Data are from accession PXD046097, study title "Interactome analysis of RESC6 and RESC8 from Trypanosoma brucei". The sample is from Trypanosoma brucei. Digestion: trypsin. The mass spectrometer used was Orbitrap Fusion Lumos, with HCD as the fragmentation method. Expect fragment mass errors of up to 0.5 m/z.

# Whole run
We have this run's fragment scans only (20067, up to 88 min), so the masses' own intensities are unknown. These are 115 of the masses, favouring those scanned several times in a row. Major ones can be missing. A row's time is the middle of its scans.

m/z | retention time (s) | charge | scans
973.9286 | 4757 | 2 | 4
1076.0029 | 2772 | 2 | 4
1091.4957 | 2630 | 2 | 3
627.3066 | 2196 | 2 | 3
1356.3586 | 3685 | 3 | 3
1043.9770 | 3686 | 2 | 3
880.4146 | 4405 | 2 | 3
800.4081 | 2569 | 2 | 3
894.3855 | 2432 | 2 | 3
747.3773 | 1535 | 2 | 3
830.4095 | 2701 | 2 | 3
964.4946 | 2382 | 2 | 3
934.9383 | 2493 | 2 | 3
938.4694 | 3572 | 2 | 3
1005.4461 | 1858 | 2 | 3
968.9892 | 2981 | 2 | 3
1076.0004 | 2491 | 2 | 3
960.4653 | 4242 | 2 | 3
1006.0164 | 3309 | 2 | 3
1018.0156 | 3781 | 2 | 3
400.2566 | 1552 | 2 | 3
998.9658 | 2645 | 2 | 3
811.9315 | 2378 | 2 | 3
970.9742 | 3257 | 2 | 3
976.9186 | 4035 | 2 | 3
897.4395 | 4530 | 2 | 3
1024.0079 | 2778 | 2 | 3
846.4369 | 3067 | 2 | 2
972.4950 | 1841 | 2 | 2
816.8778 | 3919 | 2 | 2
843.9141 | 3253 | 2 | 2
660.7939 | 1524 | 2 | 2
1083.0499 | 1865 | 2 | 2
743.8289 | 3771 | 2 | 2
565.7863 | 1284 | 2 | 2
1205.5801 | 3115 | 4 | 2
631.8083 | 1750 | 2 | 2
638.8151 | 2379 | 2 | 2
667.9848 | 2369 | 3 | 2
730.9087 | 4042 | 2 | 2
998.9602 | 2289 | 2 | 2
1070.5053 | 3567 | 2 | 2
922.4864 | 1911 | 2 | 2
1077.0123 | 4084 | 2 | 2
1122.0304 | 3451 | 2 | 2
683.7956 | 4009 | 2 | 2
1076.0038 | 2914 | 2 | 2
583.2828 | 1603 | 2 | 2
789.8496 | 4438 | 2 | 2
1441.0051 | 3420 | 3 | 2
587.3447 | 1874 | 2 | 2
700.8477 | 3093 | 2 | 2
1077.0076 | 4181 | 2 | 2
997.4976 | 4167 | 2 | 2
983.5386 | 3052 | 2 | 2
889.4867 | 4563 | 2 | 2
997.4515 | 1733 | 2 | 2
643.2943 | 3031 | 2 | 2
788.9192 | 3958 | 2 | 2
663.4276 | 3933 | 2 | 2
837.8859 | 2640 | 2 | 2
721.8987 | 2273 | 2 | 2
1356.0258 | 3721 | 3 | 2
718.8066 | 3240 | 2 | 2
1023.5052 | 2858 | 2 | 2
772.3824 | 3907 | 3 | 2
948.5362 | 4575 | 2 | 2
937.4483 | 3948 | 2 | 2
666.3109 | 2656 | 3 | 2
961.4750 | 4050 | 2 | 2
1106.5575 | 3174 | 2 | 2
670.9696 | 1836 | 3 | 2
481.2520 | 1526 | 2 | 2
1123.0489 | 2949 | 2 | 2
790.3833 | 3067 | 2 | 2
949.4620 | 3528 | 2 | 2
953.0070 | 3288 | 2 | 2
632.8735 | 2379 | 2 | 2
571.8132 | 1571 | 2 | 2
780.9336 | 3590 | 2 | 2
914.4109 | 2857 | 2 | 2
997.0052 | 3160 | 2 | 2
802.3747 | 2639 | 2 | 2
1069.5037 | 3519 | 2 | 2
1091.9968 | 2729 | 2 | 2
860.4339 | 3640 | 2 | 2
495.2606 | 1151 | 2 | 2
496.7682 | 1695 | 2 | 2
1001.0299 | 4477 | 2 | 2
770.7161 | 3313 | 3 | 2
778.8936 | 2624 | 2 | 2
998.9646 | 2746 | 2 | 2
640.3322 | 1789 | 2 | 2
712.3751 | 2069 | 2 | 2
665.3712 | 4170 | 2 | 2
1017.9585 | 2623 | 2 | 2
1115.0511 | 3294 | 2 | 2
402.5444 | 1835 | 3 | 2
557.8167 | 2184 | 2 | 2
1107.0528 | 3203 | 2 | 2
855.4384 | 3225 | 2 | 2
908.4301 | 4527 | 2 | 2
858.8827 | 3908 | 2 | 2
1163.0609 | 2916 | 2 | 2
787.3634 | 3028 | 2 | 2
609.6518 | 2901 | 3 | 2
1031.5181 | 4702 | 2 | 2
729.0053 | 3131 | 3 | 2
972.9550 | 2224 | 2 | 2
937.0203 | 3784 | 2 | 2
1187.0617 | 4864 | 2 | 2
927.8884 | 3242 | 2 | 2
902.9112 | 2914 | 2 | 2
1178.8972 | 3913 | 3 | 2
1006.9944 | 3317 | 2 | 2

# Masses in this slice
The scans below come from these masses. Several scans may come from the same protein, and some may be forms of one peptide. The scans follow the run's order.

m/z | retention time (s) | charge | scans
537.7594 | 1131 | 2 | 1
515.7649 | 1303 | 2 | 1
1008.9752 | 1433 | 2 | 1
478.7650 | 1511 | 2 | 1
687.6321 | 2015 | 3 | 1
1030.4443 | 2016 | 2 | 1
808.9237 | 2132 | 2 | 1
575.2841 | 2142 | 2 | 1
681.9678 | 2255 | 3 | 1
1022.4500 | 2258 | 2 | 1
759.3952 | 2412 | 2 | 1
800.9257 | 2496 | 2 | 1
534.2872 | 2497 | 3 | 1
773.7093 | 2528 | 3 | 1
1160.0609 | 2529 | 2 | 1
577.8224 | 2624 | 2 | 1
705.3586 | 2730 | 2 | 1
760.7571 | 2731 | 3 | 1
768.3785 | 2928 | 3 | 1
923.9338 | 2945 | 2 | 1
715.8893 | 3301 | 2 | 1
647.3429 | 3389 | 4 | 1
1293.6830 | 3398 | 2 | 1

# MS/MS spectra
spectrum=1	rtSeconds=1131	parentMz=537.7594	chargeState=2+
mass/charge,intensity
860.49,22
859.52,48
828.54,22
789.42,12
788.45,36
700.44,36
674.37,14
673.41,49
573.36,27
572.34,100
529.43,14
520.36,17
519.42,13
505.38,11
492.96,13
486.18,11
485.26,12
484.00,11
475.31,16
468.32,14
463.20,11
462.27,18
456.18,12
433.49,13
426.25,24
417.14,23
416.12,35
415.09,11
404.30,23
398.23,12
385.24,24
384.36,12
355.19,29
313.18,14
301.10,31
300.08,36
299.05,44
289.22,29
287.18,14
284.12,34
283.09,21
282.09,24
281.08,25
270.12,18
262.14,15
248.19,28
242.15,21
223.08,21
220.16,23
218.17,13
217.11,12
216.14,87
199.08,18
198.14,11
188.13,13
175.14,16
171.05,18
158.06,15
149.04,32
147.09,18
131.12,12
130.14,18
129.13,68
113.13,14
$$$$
Explained peaks: 147.09: y1; 218.17: y2; 289.22: y3; 404.30: y4; 475.31: y5; 572.34: y6; 673.41: y7; 788.45: y8; 859.52: y9; 216.14: b2; 287.18: b3; 129.13: y1-H2O; 198.14: b2-H2O; 199.08: b2-NH3; 270.12: b3-NH3; 385.24: b4-NH3; 485.26: b5-H2O; 188.13: a2; 573.36: y6 isotope; 674.37: y7 isotope; 789.42: y8 isotope; 860.49: y9 isotope
Peptide call: TNADTPADAAK
Confidence in the match: 0.99
Source protein: Pyruvate, phosphate dikinase (Tb11.02.4150, Q385E1)

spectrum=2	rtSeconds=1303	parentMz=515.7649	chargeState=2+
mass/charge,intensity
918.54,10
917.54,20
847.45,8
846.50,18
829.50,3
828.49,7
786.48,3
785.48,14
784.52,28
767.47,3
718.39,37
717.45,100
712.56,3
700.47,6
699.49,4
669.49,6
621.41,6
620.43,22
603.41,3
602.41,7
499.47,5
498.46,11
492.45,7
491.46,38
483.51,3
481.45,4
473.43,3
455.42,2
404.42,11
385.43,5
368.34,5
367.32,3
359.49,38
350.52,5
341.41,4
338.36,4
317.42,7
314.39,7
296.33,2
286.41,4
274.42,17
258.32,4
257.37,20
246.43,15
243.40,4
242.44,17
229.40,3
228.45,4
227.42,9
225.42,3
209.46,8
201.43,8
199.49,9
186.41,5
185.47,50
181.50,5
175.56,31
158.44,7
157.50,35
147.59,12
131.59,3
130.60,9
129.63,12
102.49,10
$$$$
Explained peaks: 317.42: y3; 404.42: y4; 491.46: y5; 620.43: y6; 717.45: y7; 359.49: y7 2+; 846.50: y8; 917.54: y9; 185.47: b2; 314.39: b3; 473.43: y5-H2O; 602.41: y6-H2O; 699.49: y7-H2O; 700.47: y7-NH3; 296.33: b3-H2O; 767.47: b8-H2O; 286.41: a3; 246.43: y2 or y5 2+; 492.45: y5 isotope; 621.41: y6 isotope; 718.39: y7 isotope; 847.45: y8 isotope; 918.54: y9 isotope
Peptide call: IAEPESSAAR
Confidence in the match: 0.99
Source protein: DUF423 domain-containing protein (Tb11.02.5480, Q384Q7)

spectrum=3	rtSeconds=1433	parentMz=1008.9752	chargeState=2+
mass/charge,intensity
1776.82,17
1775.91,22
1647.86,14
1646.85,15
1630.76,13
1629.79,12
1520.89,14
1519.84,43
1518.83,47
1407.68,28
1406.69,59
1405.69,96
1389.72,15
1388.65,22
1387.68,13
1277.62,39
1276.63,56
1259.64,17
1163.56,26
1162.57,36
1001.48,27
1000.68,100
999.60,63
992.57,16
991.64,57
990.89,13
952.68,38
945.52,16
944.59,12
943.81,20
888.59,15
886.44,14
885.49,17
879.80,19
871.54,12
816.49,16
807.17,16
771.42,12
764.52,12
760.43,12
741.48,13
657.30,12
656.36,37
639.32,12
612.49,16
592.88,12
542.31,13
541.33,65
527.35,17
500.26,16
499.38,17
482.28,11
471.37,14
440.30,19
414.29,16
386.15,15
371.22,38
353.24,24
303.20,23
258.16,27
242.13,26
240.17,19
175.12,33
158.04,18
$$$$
Explained peaks: 175.12: y1; 303.20: y2; 440.30: y3; 541.33: y4; 656.36: y5; 771.42: y6; 885.49: y7; 999.60: y8; 1162.57: y9; 1276.63: y10; 1405.69: y11; 1518.83: y12; 1646.85: y13; 1775.91: y14; 888.59: y14 2+; 952.68: y15 2+; 242.13: b2; 371.22: b3; 499.38: b4; 612.49: b5; 741.48: b6; 1259.64: y10-NH3; 1387.68: y11-H2O; 1388.65: y11-NH3; 1629.79: y13-NH3; 353.24: b3-H2O; 482.28: b4-NH3; 471.37: a4; 542.31: y4 isotope; 657.30: y5 isotope; 1163.56: y9 isotope; 1277.62: y10 isotope; 1389.72: y11-NH3 isotope; 1406.69: y11 isotope; 1519.84: y12 isotope; 1630.76: y13-NH3 isotope; 1647.86: y13 isotope; 1776.82: y14 isotope
Peptide call: IKEQIENYNNDDTHQR
Confidence in the match: 0.99
Source protein: Paraflagellar rod protein, putative (28H13.515, Q586U8)

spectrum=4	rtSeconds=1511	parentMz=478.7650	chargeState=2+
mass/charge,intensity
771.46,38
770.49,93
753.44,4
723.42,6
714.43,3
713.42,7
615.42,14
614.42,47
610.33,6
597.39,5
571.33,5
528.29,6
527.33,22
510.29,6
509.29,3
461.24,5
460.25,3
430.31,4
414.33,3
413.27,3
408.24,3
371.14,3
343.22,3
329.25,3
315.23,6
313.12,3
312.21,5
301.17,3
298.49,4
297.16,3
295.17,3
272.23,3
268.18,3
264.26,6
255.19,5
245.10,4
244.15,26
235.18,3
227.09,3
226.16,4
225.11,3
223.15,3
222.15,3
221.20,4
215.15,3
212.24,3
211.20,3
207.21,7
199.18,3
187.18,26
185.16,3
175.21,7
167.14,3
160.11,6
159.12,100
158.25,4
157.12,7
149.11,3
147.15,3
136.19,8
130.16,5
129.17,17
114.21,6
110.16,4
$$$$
Explained peaks: 175.21: y1; 272.23: y2; 329.25: y3; 614.42: y6; 713.42: y7; 770.49: y8; 187.18: b2; 244.15: b3; 343.22: b4; 157.12: y1-H2O; 312.21: y3-NH3; 597.39: y6-NH3; 753.44: y8-NH3; 226.16: b3-H2O; 610.33: b7-H2O; 159.12: a2; 315.23: a4; 527.33: y5 or b6; 615.42: y6 isotope; 714.43: y7 isotope; 771.46: y8 isotope
Peptide call: SVGVSPTGPR
Confidence in the match: 0.99
Source protein: Uncharacterized protein (Tb03.5L5.570, Q580T8)

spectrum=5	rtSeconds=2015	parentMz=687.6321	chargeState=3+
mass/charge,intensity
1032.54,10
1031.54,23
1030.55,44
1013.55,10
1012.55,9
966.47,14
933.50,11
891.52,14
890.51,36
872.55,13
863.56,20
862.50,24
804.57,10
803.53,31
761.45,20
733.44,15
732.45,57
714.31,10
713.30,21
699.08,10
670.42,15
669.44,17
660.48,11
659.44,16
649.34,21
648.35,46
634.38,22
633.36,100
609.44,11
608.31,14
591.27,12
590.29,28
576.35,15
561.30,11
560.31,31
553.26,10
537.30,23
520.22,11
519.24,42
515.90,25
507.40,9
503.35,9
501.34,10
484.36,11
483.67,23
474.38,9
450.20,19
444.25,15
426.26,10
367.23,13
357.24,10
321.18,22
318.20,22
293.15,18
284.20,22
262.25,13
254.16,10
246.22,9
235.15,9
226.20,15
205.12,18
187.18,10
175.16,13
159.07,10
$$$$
Explained peaks: 284.20: y2; 444.25: y3; 648.35: y5; 761.45: y6; 862.50: y7; 933.50: y8; 1030.55: y9; 699.08: y13 2+; 205.12: b2; 318.20: b3; 426.26: y3-H2O; 1013.55: y9-NH3; 515.90: b10 2+ or y9 2+; 649.34: y5 isotope; 1031.54: y9 isotope
Peptide call: M(ox)GIC(cam)GEHGGDPATIGFC(cam)HK selected as M+1
Confidence in the match: 0.99
Source protein: Pyruvate, phosphate dikinase (Tb11.02.4150, Q385E1)

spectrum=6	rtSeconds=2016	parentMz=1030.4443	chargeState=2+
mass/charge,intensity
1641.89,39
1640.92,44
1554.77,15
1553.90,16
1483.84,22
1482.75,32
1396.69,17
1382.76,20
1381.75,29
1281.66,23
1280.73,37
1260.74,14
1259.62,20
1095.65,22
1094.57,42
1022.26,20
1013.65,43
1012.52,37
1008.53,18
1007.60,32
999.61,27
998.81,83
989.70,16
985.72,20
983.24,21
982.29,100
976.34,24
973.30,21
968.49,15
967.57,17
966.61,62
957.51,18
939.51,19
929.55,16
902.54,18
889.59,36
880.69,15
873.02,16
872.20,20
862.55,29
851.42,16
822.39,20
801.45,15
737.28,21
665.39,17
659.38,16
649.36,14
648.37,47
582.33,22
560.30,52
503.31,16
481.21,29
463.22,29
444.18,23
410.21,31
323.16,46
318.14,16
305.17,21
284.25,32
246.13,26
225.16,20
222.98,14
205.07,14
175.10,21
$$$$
Explained peaks: 284.25: y2; 444.18: y3; 648.37: y5; 862.55: y7; 1259.62: y12; 1396.69: y13; 872.20: y16 2+; 205.07: b2; 318.14: b3; 801.45: b7; 649.36: y5 isotope; 1260.74: y12 isotope
Peptide call: M(ox)GIC(cam)GEHGGDPATIGFC(cam)HK
Confidence in the match: 0.99
Source protein: Pyruvate, phosphate dikinase (Tb11.02.4150, Q385E1)

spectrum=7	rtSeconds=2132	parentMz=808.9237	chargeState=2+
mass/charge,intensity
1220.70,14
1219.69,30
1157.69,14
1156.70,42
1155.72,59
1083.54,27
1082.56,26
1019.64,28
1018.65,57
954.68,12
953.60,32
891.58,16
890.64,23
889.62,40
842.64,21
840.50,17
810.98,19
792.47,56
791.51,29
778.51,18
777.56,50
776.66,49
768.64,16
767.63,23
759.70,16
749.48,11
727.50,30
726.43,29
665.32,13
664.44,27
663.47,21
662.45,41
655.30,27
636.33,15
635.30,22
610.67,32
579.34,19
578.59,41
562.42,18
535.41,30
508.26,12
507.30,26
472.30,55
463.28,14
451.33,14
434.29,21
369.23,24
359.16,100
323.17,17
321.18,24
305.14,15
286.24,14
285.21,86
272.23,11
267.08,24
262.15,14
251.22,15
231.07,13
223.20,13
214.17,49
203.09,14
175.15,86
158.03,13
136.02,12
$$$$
Explained peaks: 175.15: y1; 369.23: y3; 726.43: y6; 840.50: y7; 953.60: y8; 1082.56: y9; 1219.69: y10; 610.67: y10 2+; 759.70: y13 2+; 214.17: b2; 285.21: b3; 535.41: b5; 664.44: b6; 777.56: b7; 507.30: a5; 749.48: a7; 665.32: b6 isotope; 778.51: b7 isotope; 954.68: y8 isotope; 1220.70: y10 isotope
Peptide call: VNALHELNPM(ox)LGHR
Confidence in the match: 0.99
Source protein: Pyruvate, phosphate dikinase (Tb11.02.4150, Q385E1)

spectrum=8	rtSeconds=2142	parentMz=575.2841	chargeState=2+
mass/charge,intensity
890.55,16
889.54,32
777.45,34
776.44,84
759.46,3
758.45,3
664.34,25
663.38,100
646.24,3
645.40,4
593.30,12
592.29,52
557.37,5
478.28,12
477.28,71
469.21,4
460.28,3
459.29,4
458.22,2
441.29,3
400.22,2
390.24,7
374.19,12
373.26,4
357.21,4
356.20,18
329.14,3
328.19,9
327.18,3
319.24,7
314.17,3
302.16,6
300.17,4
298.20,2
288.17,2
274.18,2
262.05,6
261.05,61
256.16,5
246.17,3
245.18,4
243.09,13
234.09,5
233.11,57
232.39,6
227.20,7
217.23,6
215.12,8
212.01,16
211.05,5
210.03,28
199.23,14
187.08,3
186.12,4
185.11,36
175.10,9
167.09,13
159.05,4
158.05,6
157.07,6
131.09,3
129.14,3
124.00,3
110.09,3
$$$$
Explained peaks: 175.10: y1; 319.24: y3; 390.24: y4; 477.28: y5; 592.29: y6; 663.38: y7; 776.44: y8; 889.54: y9; 261.05: b2; 374.19: b3; 215.12: y2-NH3; 302.16: y3-NH3; 373.26: y4-NH3; 758.45: y8-H2O; 759.46: y8-NH3; 243.09: b2-H2O; 356.20: b3-H2O; 469.21: b4-H2O; 233.11: a2; 478.28: y5 isotope; 593.30: y6 isotope; 664.34: y7 isotope; 777.45: y8 isotope; 890.55: y9 isotope
Peptide call: EMILADSASGR
Confidence in the match: 0.99
Source protein: Pyruvate, phosphate dikinase (Tb11.02.4150, Q385E1)

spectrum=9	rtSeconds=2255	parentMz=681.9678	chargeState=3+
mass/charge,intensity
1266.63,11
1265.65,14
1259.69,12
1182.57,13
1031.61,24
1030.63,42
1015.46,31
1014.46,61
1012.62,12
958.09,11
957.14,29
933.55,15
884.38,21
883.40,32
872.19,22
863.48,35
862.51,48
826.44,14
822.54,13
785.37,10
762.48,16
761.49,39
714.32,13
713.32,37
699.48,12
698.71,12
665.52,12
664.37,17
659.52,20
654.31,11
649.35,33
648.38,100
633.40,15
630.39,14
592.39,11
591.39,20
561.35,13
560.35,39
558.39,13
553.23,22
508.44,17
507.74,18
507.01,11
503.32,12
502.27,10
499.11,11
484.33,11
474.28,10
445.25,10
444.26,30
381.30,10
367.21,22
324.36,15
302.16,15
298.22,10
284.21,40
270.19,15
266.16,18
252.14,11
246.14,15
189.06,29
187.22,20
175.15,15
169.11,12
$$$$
Relative to scan 6, this peptide measures about 15.99 Da lighter. The peaks in common include scan 6's y2, y3, y5, y7 and y12. Shifted by that mass: that scan's b2 to 189.06, b3 to 302.16, b7 to 785.37.
Explained peaks: 284.21: y2; 444.26: y3; 591.39: y4; 648.38: y5; 761.49: y6; 381.30: y6 2+; 862.51: y7; 933.55: y8; 1030.63: y9; 1259.69: y12; 957.14: y18 2+; 189.06: b2; 302.16: b3; 785.37: b7; 1014.46: b10; 507.74: b10 2+; 1182.57: b12; 1012.62: y9-H2O; 633.40: b13-H2O 2+ or b18 3+; 698.71: y13 2+ or b14 2+; 872.19: y16 2+ or b17-H2O 2+; 445.25: y3 isotope; 649.35: y5 isotope; 762.48: y6 isotope; 1015.46: b10 isotope; 1031.61: y9 isotope
Peptide call: MGIC(cam)GEHGGDPATIGFC(cam)HK
Confidence in the match: 0.99
Source protein: Pyruvate, phosphate dikinase (Tb11.02.4150, Q385E1)

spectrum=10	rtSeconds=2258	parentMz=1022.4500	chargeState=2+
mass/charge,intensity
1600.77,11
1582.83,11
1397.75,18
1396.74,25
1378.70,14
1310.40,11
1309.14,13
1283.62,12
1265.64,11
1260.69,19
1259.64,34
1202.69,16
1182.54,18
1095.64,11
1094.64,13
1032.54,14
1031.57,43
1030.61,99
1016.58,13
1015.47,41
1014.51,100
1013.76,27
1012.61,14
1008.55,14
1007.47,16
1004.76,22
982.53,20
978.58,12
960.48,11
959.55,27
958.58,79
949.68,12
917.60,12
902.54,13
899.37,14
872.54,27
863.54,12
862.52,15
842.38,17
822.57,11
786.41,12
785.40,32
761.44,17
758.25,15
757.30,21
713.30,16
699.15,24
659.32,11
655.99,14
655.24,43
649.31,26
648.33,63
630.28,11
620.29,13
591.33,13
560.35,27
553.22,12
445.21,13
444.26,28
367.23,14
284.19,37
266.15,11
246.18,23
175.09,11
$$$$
Same neutral mass as scan 9, in a different charge state and at about the same time. Shared peaks include scan 9's b7, b10, b12, y4, y6, y7, y9 and y12.
Explained peaks: 591.33: y4; 761.44: y6; 862.52: y7; 1030.61: y9; 1202.69: y11; 1259.64: y12; 1396.74: y13; 1582.83: y15; 785.40: b7; 842.38: b8; 899.37: b9; 1014.51: b10; 1182.54: b12; 1283.62: b13; 1600.77: b16; 949.68: b18 2+; 266.15: y2-H2O; 1012.61: y9-H2O; 1265.64: b13-H2O; 620.29: a6; 757.30: a7; 284.19: y2 or b3-H2O; 444.26: y3 or b4-H2O; 648.33: y5 or b6; 699.15: y13 2+ or b14 2+; 1378.70: b14-H2O or y13-H2O; 1013.76: prec-H2O 2+; 786.41: b7 isotope; 1015.47: b10 isotope; 1031.57: y9 isotope; 1260.69: y12 isotope; 1397.75: y13 isotope
Peptide call: MGIC(cam)GEHGGDPATIGFC(cam)HK
Confidence in the match: 0.99
Source protein: Pyruvate, phosphate dikinase (Tb11.02.4150, Q385E1)

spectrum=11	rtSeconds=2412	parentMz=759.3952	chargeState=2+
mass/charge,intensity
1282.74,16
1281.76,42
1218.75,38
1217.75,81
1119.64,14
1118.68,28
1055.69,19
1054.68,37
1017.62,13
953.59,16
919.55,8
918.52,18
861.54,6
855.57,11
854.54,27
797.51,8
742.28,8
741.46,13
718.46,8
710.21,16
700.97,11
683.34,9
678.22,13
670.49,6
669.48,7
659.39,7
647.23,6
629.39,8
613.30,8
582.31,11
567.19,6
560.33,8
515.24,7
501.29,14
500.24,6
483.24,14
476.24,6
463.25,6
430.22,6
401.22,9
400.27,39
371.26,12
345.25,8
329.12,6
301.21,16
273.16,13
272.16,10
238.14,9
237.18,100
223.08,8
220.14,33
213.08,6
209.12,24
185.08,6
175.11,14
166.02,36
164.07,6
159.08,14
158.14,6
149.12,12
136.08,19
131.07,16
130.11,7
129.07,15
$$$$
Explained peaks: 175.11: y1; 272.16: y2; 371.26: y3; 500.24: y4; 613.30: y5; 861.54: y7; 918.52: y8; 1017.62: y9; 1118.68: y10; 1281.76: y11; 710.21: y12 2+; 237.18: b2; 400.27: b3; 501.29: b4; 158.14: y1-NH3; 700.97: y12-H2O 2+; 483.24: b4-H2O; 582.31: b5-H2O; 209.12: a2; 629.39: a6; 136.08: immonium Y; 401.22: b3 isotope; 919.55: y8 isotope; 1119.64: y10 isotope; 1282.74: y11 isotope
Peptide call: VHYTVGTM(ox)IEVPR
Confidence in the match: 0.99
Source protein: Pyruvate, phosphate dikinase (Tb11.02.4150, Q385E1)

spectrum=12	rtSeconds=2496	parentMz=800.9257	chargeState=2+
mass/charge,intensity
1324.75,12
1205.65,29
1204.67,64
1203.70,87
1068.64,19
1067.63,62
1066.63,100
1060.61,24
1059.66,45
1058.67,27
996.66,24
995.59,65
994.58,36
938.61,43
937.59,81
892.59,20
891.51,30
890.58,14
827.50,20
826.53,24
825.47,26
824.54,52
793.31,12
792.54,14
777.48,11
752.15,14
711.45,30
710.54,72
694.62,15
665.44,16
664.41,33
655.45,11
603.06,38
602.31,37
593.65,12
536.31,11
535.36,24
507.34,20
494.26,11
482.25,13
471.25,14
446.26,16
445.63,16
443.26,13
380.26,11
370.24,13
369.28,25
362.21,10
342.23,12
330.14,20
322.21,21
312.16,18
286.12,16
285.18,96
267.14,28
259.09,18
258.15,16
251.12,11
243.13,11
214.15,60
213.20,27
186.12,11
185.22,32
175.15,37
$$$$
Relative to scan 7, this peptide measures about 16.00 Da lighter. Shared peaks include scan 7's b2, b3, b5, b6, b7, y1 and y3. Moved by the same mass: that scan's y6 to 710.54, y7 to 824.54, y8 to 937.59, y9 to 1066.63, y10 to 1203.70.
Explained peaks: 175.15: y1; 312.16: y2; 369.28: y3; 482.25: y4; 710.54: y6; 824.54: y7; 937.59: y8; 1066.63: y9; 1203.70: y10; 602.31: y10 2+; 694.62: y12 2+; 214.15: b2; 285.18: b3; 535.36: b5; 664.41: b6; 777.48: b7; 891.51: b8; 446.26: b8 2+; 267.14: b3-H2O; 380.26: b4-H2O; 507.34: a5; 536.31: b5 isotope; 665.44: b6 isotope; 711.45: y6 isotope; 825.47: y7 isotope; 892.59: b8 isotope; 938.61: y8 isotope; 1067.63: y9 isotope; 1204.67: y10 isotope
Peptide call: VNALHELNPMLGHR
Confidence in the match: 0.99
Source protein: Pyruvate, phosphate dikinase (Tb11.02.4150, Q385E1)

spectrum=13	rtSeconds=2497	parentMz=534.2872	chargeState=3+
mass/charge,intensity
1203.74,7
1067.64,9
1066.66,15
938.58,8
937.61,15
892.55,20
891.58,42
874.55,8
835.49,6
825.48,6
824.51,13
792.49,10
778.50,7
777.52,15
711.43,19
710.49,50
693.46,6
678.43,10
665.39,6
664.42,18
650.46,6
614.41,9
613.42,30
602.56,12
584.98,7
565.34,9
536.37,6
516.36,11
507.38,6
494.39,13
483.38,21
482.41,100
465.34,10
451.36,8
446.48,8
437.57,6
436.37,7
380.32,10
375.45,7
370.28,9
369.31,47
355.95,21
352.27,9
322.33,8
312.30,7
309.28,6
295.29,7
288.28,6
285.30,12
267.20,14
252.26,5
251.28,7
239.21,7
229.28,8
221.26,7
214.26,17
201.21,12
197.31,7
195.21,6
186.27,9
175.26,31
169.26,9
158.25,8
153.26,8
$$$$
Same neutral mass as scan 12, in a different charge state and at about the same time. Recurring here: scan 12's y3, y4, y6, y7, y8, y9, y10 and y10 2+.
Explained peaks: 175.26: y1; 312.30: y2; 369.31: y3; 482.41: y4; 613.42: y5; 710.49: y6; 355.95: y6 2+; 824.51: y7; 937.61: y8; 1066.66: y9; 1203.74: y10; 602.56: y10 2+; 214.26: b2; 285.30: b3; 664.42: b6; 777.52: b7; 891.58: b8; 446.48: b8 2+; 158.25: y1-NH3; 295.29: y2-NH3; 352.27: y3-NH3; 465.34: y4-NH3; 693.46: y6-NH3; 267.20: b3-H2O; 874.55: b8-NH3; 186.27: a2; 507.38: a5; 380.32: b4-H2O or b7-H2O 2+; 370.28: y3 isotope; 483.38: y4 isotope; 614.41: y5 isotope; 665.39: b6 isotope; 711.43: y6 isotope; 778.50: b7 isotope; 825.48: y7 isotope; 892.55: b8 isotope; 938.58: y8 isotope; 1067.64: y9 isotope
Peptide call: VNALHELNPMLGHR
Confidence in the match: 0.99
Source protein: Pyruvate, phosphate dikinase (Tb11.02.4150, Q385E1)

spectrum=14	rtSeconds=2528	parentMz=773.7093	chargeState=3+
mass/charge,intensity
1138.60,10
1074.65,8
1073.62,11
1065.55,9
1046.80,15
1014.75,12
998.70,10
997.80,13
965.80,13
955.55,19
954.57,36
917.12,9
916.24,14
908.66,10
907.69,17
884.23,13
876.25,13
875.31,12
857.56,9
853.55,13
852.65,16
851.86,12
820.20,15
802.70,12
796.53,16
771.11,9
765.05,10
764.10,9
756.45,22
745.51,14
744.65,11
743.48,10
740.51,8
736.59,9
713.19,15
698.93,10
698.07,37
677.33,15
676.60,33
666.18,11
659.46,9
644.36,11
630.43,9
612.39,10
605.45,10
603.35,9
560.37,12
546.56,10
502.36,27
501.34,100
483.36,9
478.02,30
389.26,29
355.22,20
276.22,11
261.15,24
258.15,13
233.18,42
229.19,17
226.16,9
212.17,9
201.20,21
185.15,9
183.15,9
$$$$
Explained peaks: 276.22: y2; 501.34: y5; 630.43: y6; 743.48: y7; 857.56: y8; 954.57: y9; 478.02: y9 2+; 546.56: y10 2+; 676.60: y12 2+; 802.70: y14 2+; 851.86: y15 2+; 916.24: y16 2+; 997.80: y17 2+; 698.07: y18 3+; 229.19: b2; 258.15: y2-H2O; 483.36: y5-H2O; 612.39: y6-H2O; 201.20: a2; 502.36: y5 isotope; 955.55: y9 isotope
Peptide call: IDPYQVDHLM(ox)HPNLEPGAEK
Confidence in the match: 0.99
Source protein: Pyruvate, phosphate dikinase (Tb11.02.4150, Q385E1)

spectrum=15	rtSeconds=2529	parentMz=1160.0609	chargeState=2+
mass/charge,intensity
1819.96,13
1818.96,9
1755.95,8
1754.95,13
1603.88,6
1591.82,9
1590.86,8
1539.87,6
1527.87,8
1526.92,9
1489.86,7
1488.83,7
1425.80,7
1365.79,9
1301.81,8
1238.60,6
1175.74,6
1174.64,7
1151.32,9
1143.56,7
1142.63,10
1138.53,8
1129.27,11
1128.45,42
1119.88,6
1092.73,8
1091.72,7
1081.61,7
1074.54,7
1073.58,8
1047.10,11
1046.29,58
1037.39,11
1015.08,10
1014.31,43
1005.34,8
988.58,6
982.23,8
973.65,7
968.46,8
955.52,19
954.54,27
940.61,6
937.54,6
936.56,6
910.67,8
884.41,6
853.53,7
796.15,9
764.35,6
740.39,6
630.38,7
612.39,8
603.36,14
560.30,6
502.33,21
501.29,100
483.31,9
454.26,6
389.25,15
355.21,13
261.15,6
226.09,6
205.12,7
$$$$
The same neutral mass as scan 14, in a different charge state and at about the same time. The peaks in common include that scan's y5, y6 and y9.
Explained peaks: 501.29: y5; 630.38: y6; 954.54: y9; 1091.72: y10; 1238.60: y11; 1488.83: y13; 1603.88: y14; 1046.29: y18 2+; 968.46: b8; 1081.61: b9; 1365.79: b11; 1818.96: b15; 483.31: y5-H2O; 612.39: y6-H2O; 936.56: y9-H2O; 1073.58: y10-H2O; 988.58: y17-H2O 2+; 940.61: a8; 1151.32: prec-H2O 2+; 502.33: y5 isotope; 955.52: y9 isotope; 1489.86: y13 isotope; 1819.96: b15 isotope
Peptide call: IDPYQVDHLM(ox)HPNLEPGAEK
Confidence in the match: 0.90
Source protein: Pyruvate, phosphate dikinase (Tb11.02.4150, Q385E1)

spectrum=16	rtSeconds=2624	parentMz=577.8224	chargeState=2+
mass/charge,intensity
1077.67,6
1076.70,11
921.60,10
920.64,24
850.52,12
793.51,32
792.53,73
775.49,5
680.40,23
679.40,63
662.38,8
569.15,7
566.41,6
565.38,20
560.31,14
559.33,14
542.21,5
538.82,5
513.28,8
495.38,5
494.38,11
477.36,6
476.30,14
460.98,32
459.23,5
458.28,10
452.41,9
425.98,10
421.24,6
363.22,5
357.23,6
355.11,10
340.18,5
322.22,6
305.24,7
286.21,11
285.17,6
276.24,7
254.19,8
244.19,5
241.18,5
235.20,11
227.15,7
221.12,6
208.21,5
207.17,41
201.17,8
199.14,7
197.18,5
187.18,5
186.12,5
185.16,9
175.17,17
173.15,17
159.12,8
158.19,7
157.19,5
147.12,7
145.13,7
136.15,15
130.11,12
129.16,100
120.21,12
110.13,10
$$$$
Explained peaks: 175.17: y1; 322.22: y2; 421.24: y3; 565.38: y5; 679.40: y6; 340.18: y6 2+; 792.53: y7; 920.64: y8; 460.98: y8 2+; 235.20: b2; 363.22: b3; 476.30: b4; 157.19: y1-H2O; 158.19: y1-NH3; 305.24: y2-NH3; 662.38: y6-NH3; 775.49: y7-NH3; 458.28: b4-H2O; 207.17: a2; 120.21: immonium F; 477.36: b4 isotope; 566.41: y5 isotope; 680.40: y6 isotope; 793.51: y7 isotope; 921.60: y8 isotope
Peptide call: SFKLNGSVFR
Confidence in the match: 0.99
Source protein: Pyruvate, phosphate dikinase (Tb11.02.4150, Q385E1)

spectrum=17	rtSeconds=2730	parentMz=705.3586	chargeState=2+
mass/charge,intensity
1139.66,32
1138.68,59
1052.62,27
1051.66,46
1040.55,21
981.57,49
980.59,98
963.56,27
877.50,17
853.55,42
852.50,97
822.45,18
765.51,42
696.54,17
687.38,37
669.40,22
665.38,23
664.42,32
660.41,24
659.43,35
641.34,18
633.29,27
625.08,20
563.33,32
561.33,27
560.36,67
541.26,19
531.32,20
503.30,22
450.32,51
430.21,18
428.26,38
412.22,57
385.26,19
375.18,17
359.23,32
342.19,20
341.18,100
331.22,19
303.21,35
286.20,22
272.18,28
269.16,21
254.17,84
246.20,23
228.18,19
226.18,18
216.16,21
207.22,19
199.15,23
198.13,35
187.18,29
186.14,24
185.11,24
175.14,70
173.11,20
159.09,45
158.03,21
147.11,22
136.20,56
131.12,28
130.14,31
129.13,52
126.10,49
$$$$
Explained peaks: 175.14: y1; 303.21: y2; 450.32: y3; 563.33: y4; 664.42: y5; 765.51: y6; 852.50: y7; 980.59: y8; 1051.66: y9; 1138.68: y10; 272.18: b2; 359.23: b3; 430.21: b4; 286.20: y2-NH3; 963.56: y8-NH3; 625.08: y11-H2O 2+; 254.17: b2-H2O; 341.18: b3-H2O; 412.22: b4-H2O; 541.26: b5-NH3; 331.22: a3; 696.54: prec-H2O 2+; 853.55: y7 isotope; 981.57: y8 isotope; 1052.62: y9 isotope; 1139.66: y10 isotope
Peptide call: (ac)-TQSAQSTTLFQR
Confidence in the match: 0.99
Source protein: Paraflagellar rod protein, putative (28H13.515, Q586U8)

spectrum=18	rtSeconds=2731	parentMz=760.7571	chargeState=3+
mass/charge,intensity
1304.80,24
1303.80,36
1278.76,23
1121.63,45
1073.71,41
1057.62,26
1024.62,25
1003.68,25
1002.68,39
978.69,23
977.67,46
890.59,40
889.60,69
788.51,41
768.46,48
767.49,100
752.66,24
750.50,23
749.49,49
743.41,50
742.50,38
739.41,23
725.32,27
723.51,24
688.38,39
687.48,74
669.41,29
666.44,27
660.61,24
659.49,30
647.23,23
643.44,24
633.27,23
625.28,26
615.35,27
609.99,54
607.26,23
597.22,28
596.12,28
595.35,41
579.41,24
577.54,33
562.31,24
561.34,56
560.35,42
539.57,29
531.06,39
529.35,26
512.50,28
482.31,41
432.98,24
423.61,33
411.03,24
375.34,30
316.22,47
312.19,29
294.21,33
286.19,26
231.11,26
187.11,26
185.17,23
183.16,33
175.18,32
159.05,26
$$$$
Explained peaks: 687.48: y6; 788.51: y7; 889.60: y8; 1002.68: y9; 1073.71: y10; 1303.80: y12; 482.31: b4; 579.41: b5; 666.44: b6; 767.49: b7; 432.98: b8 2+; 977.67: b9; 1278.76: b12; 749.49: b7-H2O; 531.06: b10-H2O 2+; 643.44: y12-H2O 2+ or y18 3+; 688.38: y6 isotope; 768.46: b7 isotope; 890.59: y8 isotope; 978.69: b9 isotope; 1304.80: y12 isotope
Peptide call: RVPEPSTPITEALTTPESVKK
Confidence in the match: 0.99
Source protein: Uncharacterized protein (Tb03.5L5.570, Q580T8)

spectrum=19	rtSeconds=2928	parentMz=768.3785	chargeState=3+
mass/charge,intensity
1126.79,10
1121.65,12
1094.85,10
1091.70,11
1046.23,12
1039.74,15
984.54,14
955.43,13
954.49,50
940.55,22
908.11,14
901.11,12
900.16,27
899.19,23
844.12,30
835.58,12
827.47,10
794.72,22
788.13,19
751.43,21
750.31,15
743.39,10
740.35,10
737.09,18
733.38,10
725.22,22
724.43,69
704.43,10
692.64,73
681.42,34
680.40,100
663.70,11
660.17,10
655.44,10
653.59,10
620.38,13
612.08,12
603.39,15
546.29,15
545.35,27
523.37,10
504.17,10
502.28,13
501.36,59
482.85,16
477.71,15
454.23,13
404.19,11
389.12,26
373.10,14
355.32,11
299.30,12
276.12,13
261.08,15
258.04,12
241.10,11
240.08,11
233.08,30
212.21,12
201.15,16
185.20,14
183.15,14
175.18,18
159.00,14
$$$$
Against scan 14, this peptide measures about 15.99 Da lighter. Shared peaks include scan 14's y2, y5, y7 and y9. Moved by the same mass, divided by the ion's charge: that scan's y14 2+ to 794.72, y15 2+ to 844.12, y16 2+ to 908.11, y18 3+ to 692.64.
Explained peaks: 276.12: y2; 404.19: y4; 501.36: y5; 743.39: y7; 954.49: y9; 1091.70: y10; 612.08: y11 2+; 737.09: y13 2+; 794.72: y14 2+; 844.12: y15 2+; 908.11: y16 2+; 692.64: y18 3+; 201.15: a2; 502.28: y5 isotope; 955.43: y9 isotope
Peptide call: IDPYQVDHLMHPNLEPGAEK
Confidence in the match: 0.99
Source protein: Pyruvate, phosphate dikinase (Tb11.02.4150, Q385E1)

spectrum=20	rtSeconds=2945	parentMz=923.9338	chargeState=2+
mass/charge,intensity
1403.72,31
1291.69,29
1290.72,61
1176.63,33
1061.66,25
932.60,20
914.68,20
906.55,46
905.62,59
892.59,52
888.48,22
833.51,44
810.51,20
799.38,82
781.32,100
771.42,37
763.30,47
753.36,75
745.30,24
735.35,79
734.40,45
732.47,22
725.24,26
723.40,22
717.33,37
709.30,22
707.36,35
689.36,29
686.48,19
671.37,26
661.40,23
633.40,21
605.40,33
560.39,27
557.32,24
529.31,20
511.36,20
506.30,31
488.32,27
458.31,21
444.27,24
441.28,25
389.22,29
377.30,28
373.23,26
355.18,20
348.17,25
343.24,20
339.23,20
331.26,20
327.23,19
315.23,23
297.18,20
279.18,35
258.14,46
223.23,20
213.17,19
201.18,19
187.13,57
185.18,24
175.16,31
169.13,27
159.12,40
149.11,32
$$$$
Explained peaks: 377.30: y3; 506.30: y4; 605.40: y5; 734.40: y6; 833.51: y7; 932.60: y8; 1061.66: y9; 1176.63: y10; 1290.72: y11; 1403.72: y12; 187.13: b2; 258.14: b3; 373.23: b4; 444.27: b5; 557.32: b6; 671.37: b7; 488.32: y4-H2O; 169.13: b2-H2O; 355.18: b4-H2O; 159.12: a2; 529.31: a6; 1291.69: y11 isotope
Peptide call: GEADALNDEVVEVETEK
Confidence in the match: 0.99
Source protein: Cilia- and flagella-associated protein 43 (CFAP43, Q580P9)

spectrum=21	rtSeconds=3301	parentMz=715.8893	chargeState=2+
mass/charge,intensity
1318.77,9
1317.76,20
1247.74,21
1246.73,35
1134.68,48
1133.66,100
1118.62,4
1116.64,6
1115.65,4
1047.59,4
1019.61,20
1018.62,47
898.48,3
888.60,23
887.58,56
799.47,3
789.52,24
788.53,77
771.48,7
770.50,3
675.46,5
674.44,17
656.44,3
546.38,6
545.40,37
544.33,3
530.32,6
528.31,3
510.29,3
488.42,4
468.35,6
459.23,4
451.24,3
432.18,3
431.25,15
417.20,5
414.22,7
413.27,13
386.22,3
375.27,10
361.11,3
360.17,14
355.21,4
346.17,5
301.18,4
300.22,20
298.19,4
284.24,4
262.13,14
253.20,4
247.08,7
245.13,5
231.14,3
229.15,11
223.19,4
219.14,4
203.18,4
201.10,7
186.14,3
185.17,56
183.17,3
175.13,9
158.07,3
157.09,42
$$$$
Explained peaks: 175.13: y1; 262.13: y2; 375.27: y3; 488.42: y4; 545.40: y5; 674.44: y6; 788.53: y7; 887.58: y8; 1018.62: y9; 1133.66: y10; 1246.73: y11; 1317.76: y12; 185.17: b2; 298.19: b3; 413.27: b4; 544.33: b5; 245.13: y2-NH3; 528.31: y5-NH3; 656.44: y6-H2O; 770.50: y7-H2O; 771.48: y7-NH3; 1115.65: y10-H2O; 1116.64: y10-NH3; 157.09: a2 or y1-H2O; 546.38: y5 isotope; 675.46: y6 isotope; 789.52: y7 isotope; 888.60: y8 isotope; 1019.61: y9 isotope; 1134.68: y10 isotope; 1247.74: y11 isotope; 1318.77: y12 isotope
Peptide call: IAIDMVNEGLISR
Confidence in the match: 0.99
Source protein: Pyruvate, phosphate dikinase (Tb11.02.4150, Q385E1)

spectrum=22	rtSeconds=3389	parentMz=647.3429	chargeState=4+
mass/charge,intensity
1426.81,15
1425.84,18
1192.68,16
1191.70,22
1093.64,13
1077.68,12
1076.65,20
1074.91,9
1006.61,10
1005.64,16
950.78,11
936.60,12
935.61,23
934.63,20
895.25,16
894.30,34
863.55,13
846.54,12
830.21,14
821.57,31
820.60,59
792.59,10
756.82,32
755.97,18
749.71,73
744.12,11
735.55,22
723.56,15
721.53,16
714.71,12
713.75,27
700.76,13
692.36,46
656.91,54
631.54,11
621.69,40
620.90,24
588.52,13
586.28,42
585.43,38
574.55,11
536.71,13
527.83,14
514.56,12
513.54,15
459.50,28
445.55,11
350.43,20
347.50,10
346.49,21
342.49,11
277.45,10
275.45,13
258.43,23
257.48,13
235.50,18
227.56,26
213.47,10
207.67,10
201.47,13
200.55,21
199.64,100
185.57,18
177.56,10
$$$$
Explained peaks: 275.45: y2; 346.49: y3; 459.50: y4; 588.52: y5; 735.55: y6; 863.55: y7; 934.63: y8; 1005.64: y9; 1076.65: y10; 1191.70: y11; 1425.84: y13; 713.75: y13 2+; 1074.91: y19 2+; 342.49: b3; 755.97: b13 2+; 846.54: y7-NH3; 631.54: b6-H2O; 1006.61: y9 isotope; 1077.68: y10 isotope; 1192.68: y11 isotope; 1426.81: y13 isotope
Peptide call: LLDPPLHEFVPHDAAAQFELAQK
Confidence in the match: 0.99
Source protein: Pyruvate, phosphate dikinase (Tb11.02.4150, Q385E1)

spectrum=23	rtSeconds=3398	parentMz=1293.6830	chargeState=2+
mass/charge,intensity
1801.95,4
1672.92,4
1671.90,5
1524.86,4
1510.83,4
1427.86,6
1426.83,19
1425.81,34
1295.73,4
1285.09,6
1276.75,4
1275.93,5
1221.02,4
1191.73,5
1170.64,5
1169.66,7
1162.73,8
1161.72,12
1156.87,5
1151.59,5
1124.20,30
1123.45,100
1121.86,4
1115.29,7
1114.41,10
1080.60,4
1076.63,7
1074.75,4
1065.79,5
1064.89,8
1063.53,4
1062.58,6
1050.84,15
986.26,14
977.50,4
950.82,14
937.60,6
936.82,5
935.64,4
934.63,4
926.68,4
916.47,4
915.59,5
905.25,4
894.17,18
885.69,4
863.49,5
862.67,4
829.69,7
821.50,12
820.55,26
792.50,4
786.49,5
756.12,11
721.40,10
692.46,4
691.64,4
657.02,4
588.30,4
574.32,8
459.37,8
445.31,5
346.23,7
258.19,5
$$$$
The same neutral mass as scan 22, in a different charge state and at about the same time. Recurring here: that scan's y4, y5, y7, y8, y10, y11, y13 and y19 2+.
Explained peaks: 346.23: y3; 459.37: y4; 588.30: y5; 863.49: y7; 934.63: y8; 1076.63: y10; 1191.73: y11; 1425.81: y13; 1524.86: y14; 1671.90: y15; 1074.75: y19 2+; 1123.45: y20 2+; 786.49: b7; 915.59: b8; 1062.58: b9; 1161.72: b10; 1510.83: b13; 756.12: b13 2+; 1064.89: b19 2+; 258.19: y2-NH3; 1114.41: y20-H2O 2+; 1063.53: b9 isotope; 1162.73: b10 isotope; 1426.83: y13 isotope; 1672.92: y15 isotope
Peptide call: LLDPPLHEFVPHDAAAQFELAQK
Confidence in the match: 0.99
Source protein: Pyruvate, phosphate dikinase (Tb11.02.4150, Q385E1)

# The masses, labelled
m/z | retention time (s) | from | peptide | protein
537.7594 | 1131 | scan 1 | TNADTPADAAK | Pyruvate, phosphate dikinase (Q385E1)
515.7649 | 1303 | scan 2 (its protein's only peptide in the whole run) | IAEPESSAAR | DUF423 domain-containing protein (Q384Q7) (rests on one peptide)
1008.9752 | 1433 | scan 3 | IKEQIENYNNDDTHQR | 28H13.515
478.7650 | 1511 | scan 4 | SVGVSPTGPR | Tb03.5L5.570
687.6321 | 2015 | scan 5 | M(ox)GIC(cam)GEHGGDPATIGFC(cam)HK selected as M+1 | Pyruvate, phosphate dikinase (Q385E1)
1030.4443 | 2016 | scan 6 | M(ox)GIC(cam)GEHGGDPATIGFC(cam)HK | Pyruvate, phosphate dikinase (Q385E1)
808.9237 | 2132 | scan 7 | VNALHELNPM(ox)LGHR | Pyruvate, phosphate dikinase (Q385E1)
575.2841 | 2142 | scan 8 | EMILADSASGR | Pyruvate, phosphate dikinase (Q385E1)
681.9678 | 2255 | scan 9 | MGIC(cam)GEHGGDPATIGFC(cam)HK | Pyruvate, phosphate dikinase (Q385E1)
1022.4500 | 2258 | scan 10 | MGIC(cam)GEHGGDPATIGFC(cam)HK | Pyruvate, phosphate dikinase (Q385E1)
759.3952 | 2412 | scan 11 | VHYTVGTM(ox)IEVPR | Pyruvate, phosphate dikinase (Q385E1)
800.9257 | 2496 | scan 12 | VNALHELNPMLGHR | Pyruvate, phosphate dikinase (Q385E1)
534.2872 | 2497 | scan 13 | VNALHELNPMLGHR | Pyruvate, phosphate dikinase (Q385E1)
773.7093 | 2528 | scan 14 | IDPYQVDHLM(ox)HPNLEPGAEK | Pyruvate, phosphate dikinase (Q385E1)
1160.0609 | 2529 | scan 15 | IDPYQVDHLM(ox)HPNLEPGAEK | Pyruvate, phosphate dikinase (Q385E1)
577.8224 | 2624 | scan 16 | SFKLNGSVFR | Pyruvate, phosphate dikinase (Q385E1)
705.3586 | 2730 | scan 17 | (ac)-TQSAQSTTLFQR | 28H13.515
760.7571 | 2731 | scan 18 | RVPEPSTPITEALTTPESVKK | Tb03.5L5.570
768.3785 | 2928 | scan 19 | IDPYQVDHLMHPNLEPGAEK | Pyruvate, phosphate dikinase (Q385E1)
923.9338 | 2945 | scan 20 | GEADALNDEVVEVETEK | CFAP43
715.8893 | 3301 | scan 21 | IAIDMVNEGLISR | Pyruvate, phosphate dikinase (Q385E1)
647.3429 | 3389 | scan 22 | LLDPPLHEFVPHDAAAQFELAQK | Pyruvate, phosphate dikinase (Q385E1)
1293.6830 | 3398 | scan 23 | LLDPPLHEFVPHDAAAQFELAQK | Pyruvate, phosphate dikinase (Q385E1)

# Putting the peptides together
- Scans 1, 5, 6, 7, 8, 9, 10, 11, 12, 13, 14, 15, 16, 19, 21, 22 and 23: 9 peptides of Pyruvate, phosphate dikinase (Tb11.02.4150, Q385E1). These scans cover residues 377-389, 396-415, 508-517, 564-574, 603-613, 644-666, 678-691, 761-773 and 853-871 of its 913 residues.
- Scans 3 and 17: 2 peptides of Paraflagellar rod protein, putative (28H13.515, Q586U8). These scans cover residues 2-13 and 279-294 of its 762 residues.
- Scans 4 and 18: 2 peptides of Uncharacterized protein (Tb03.5L5.570, Q580T8). These scans cover residues 73-103 of its 313 residues.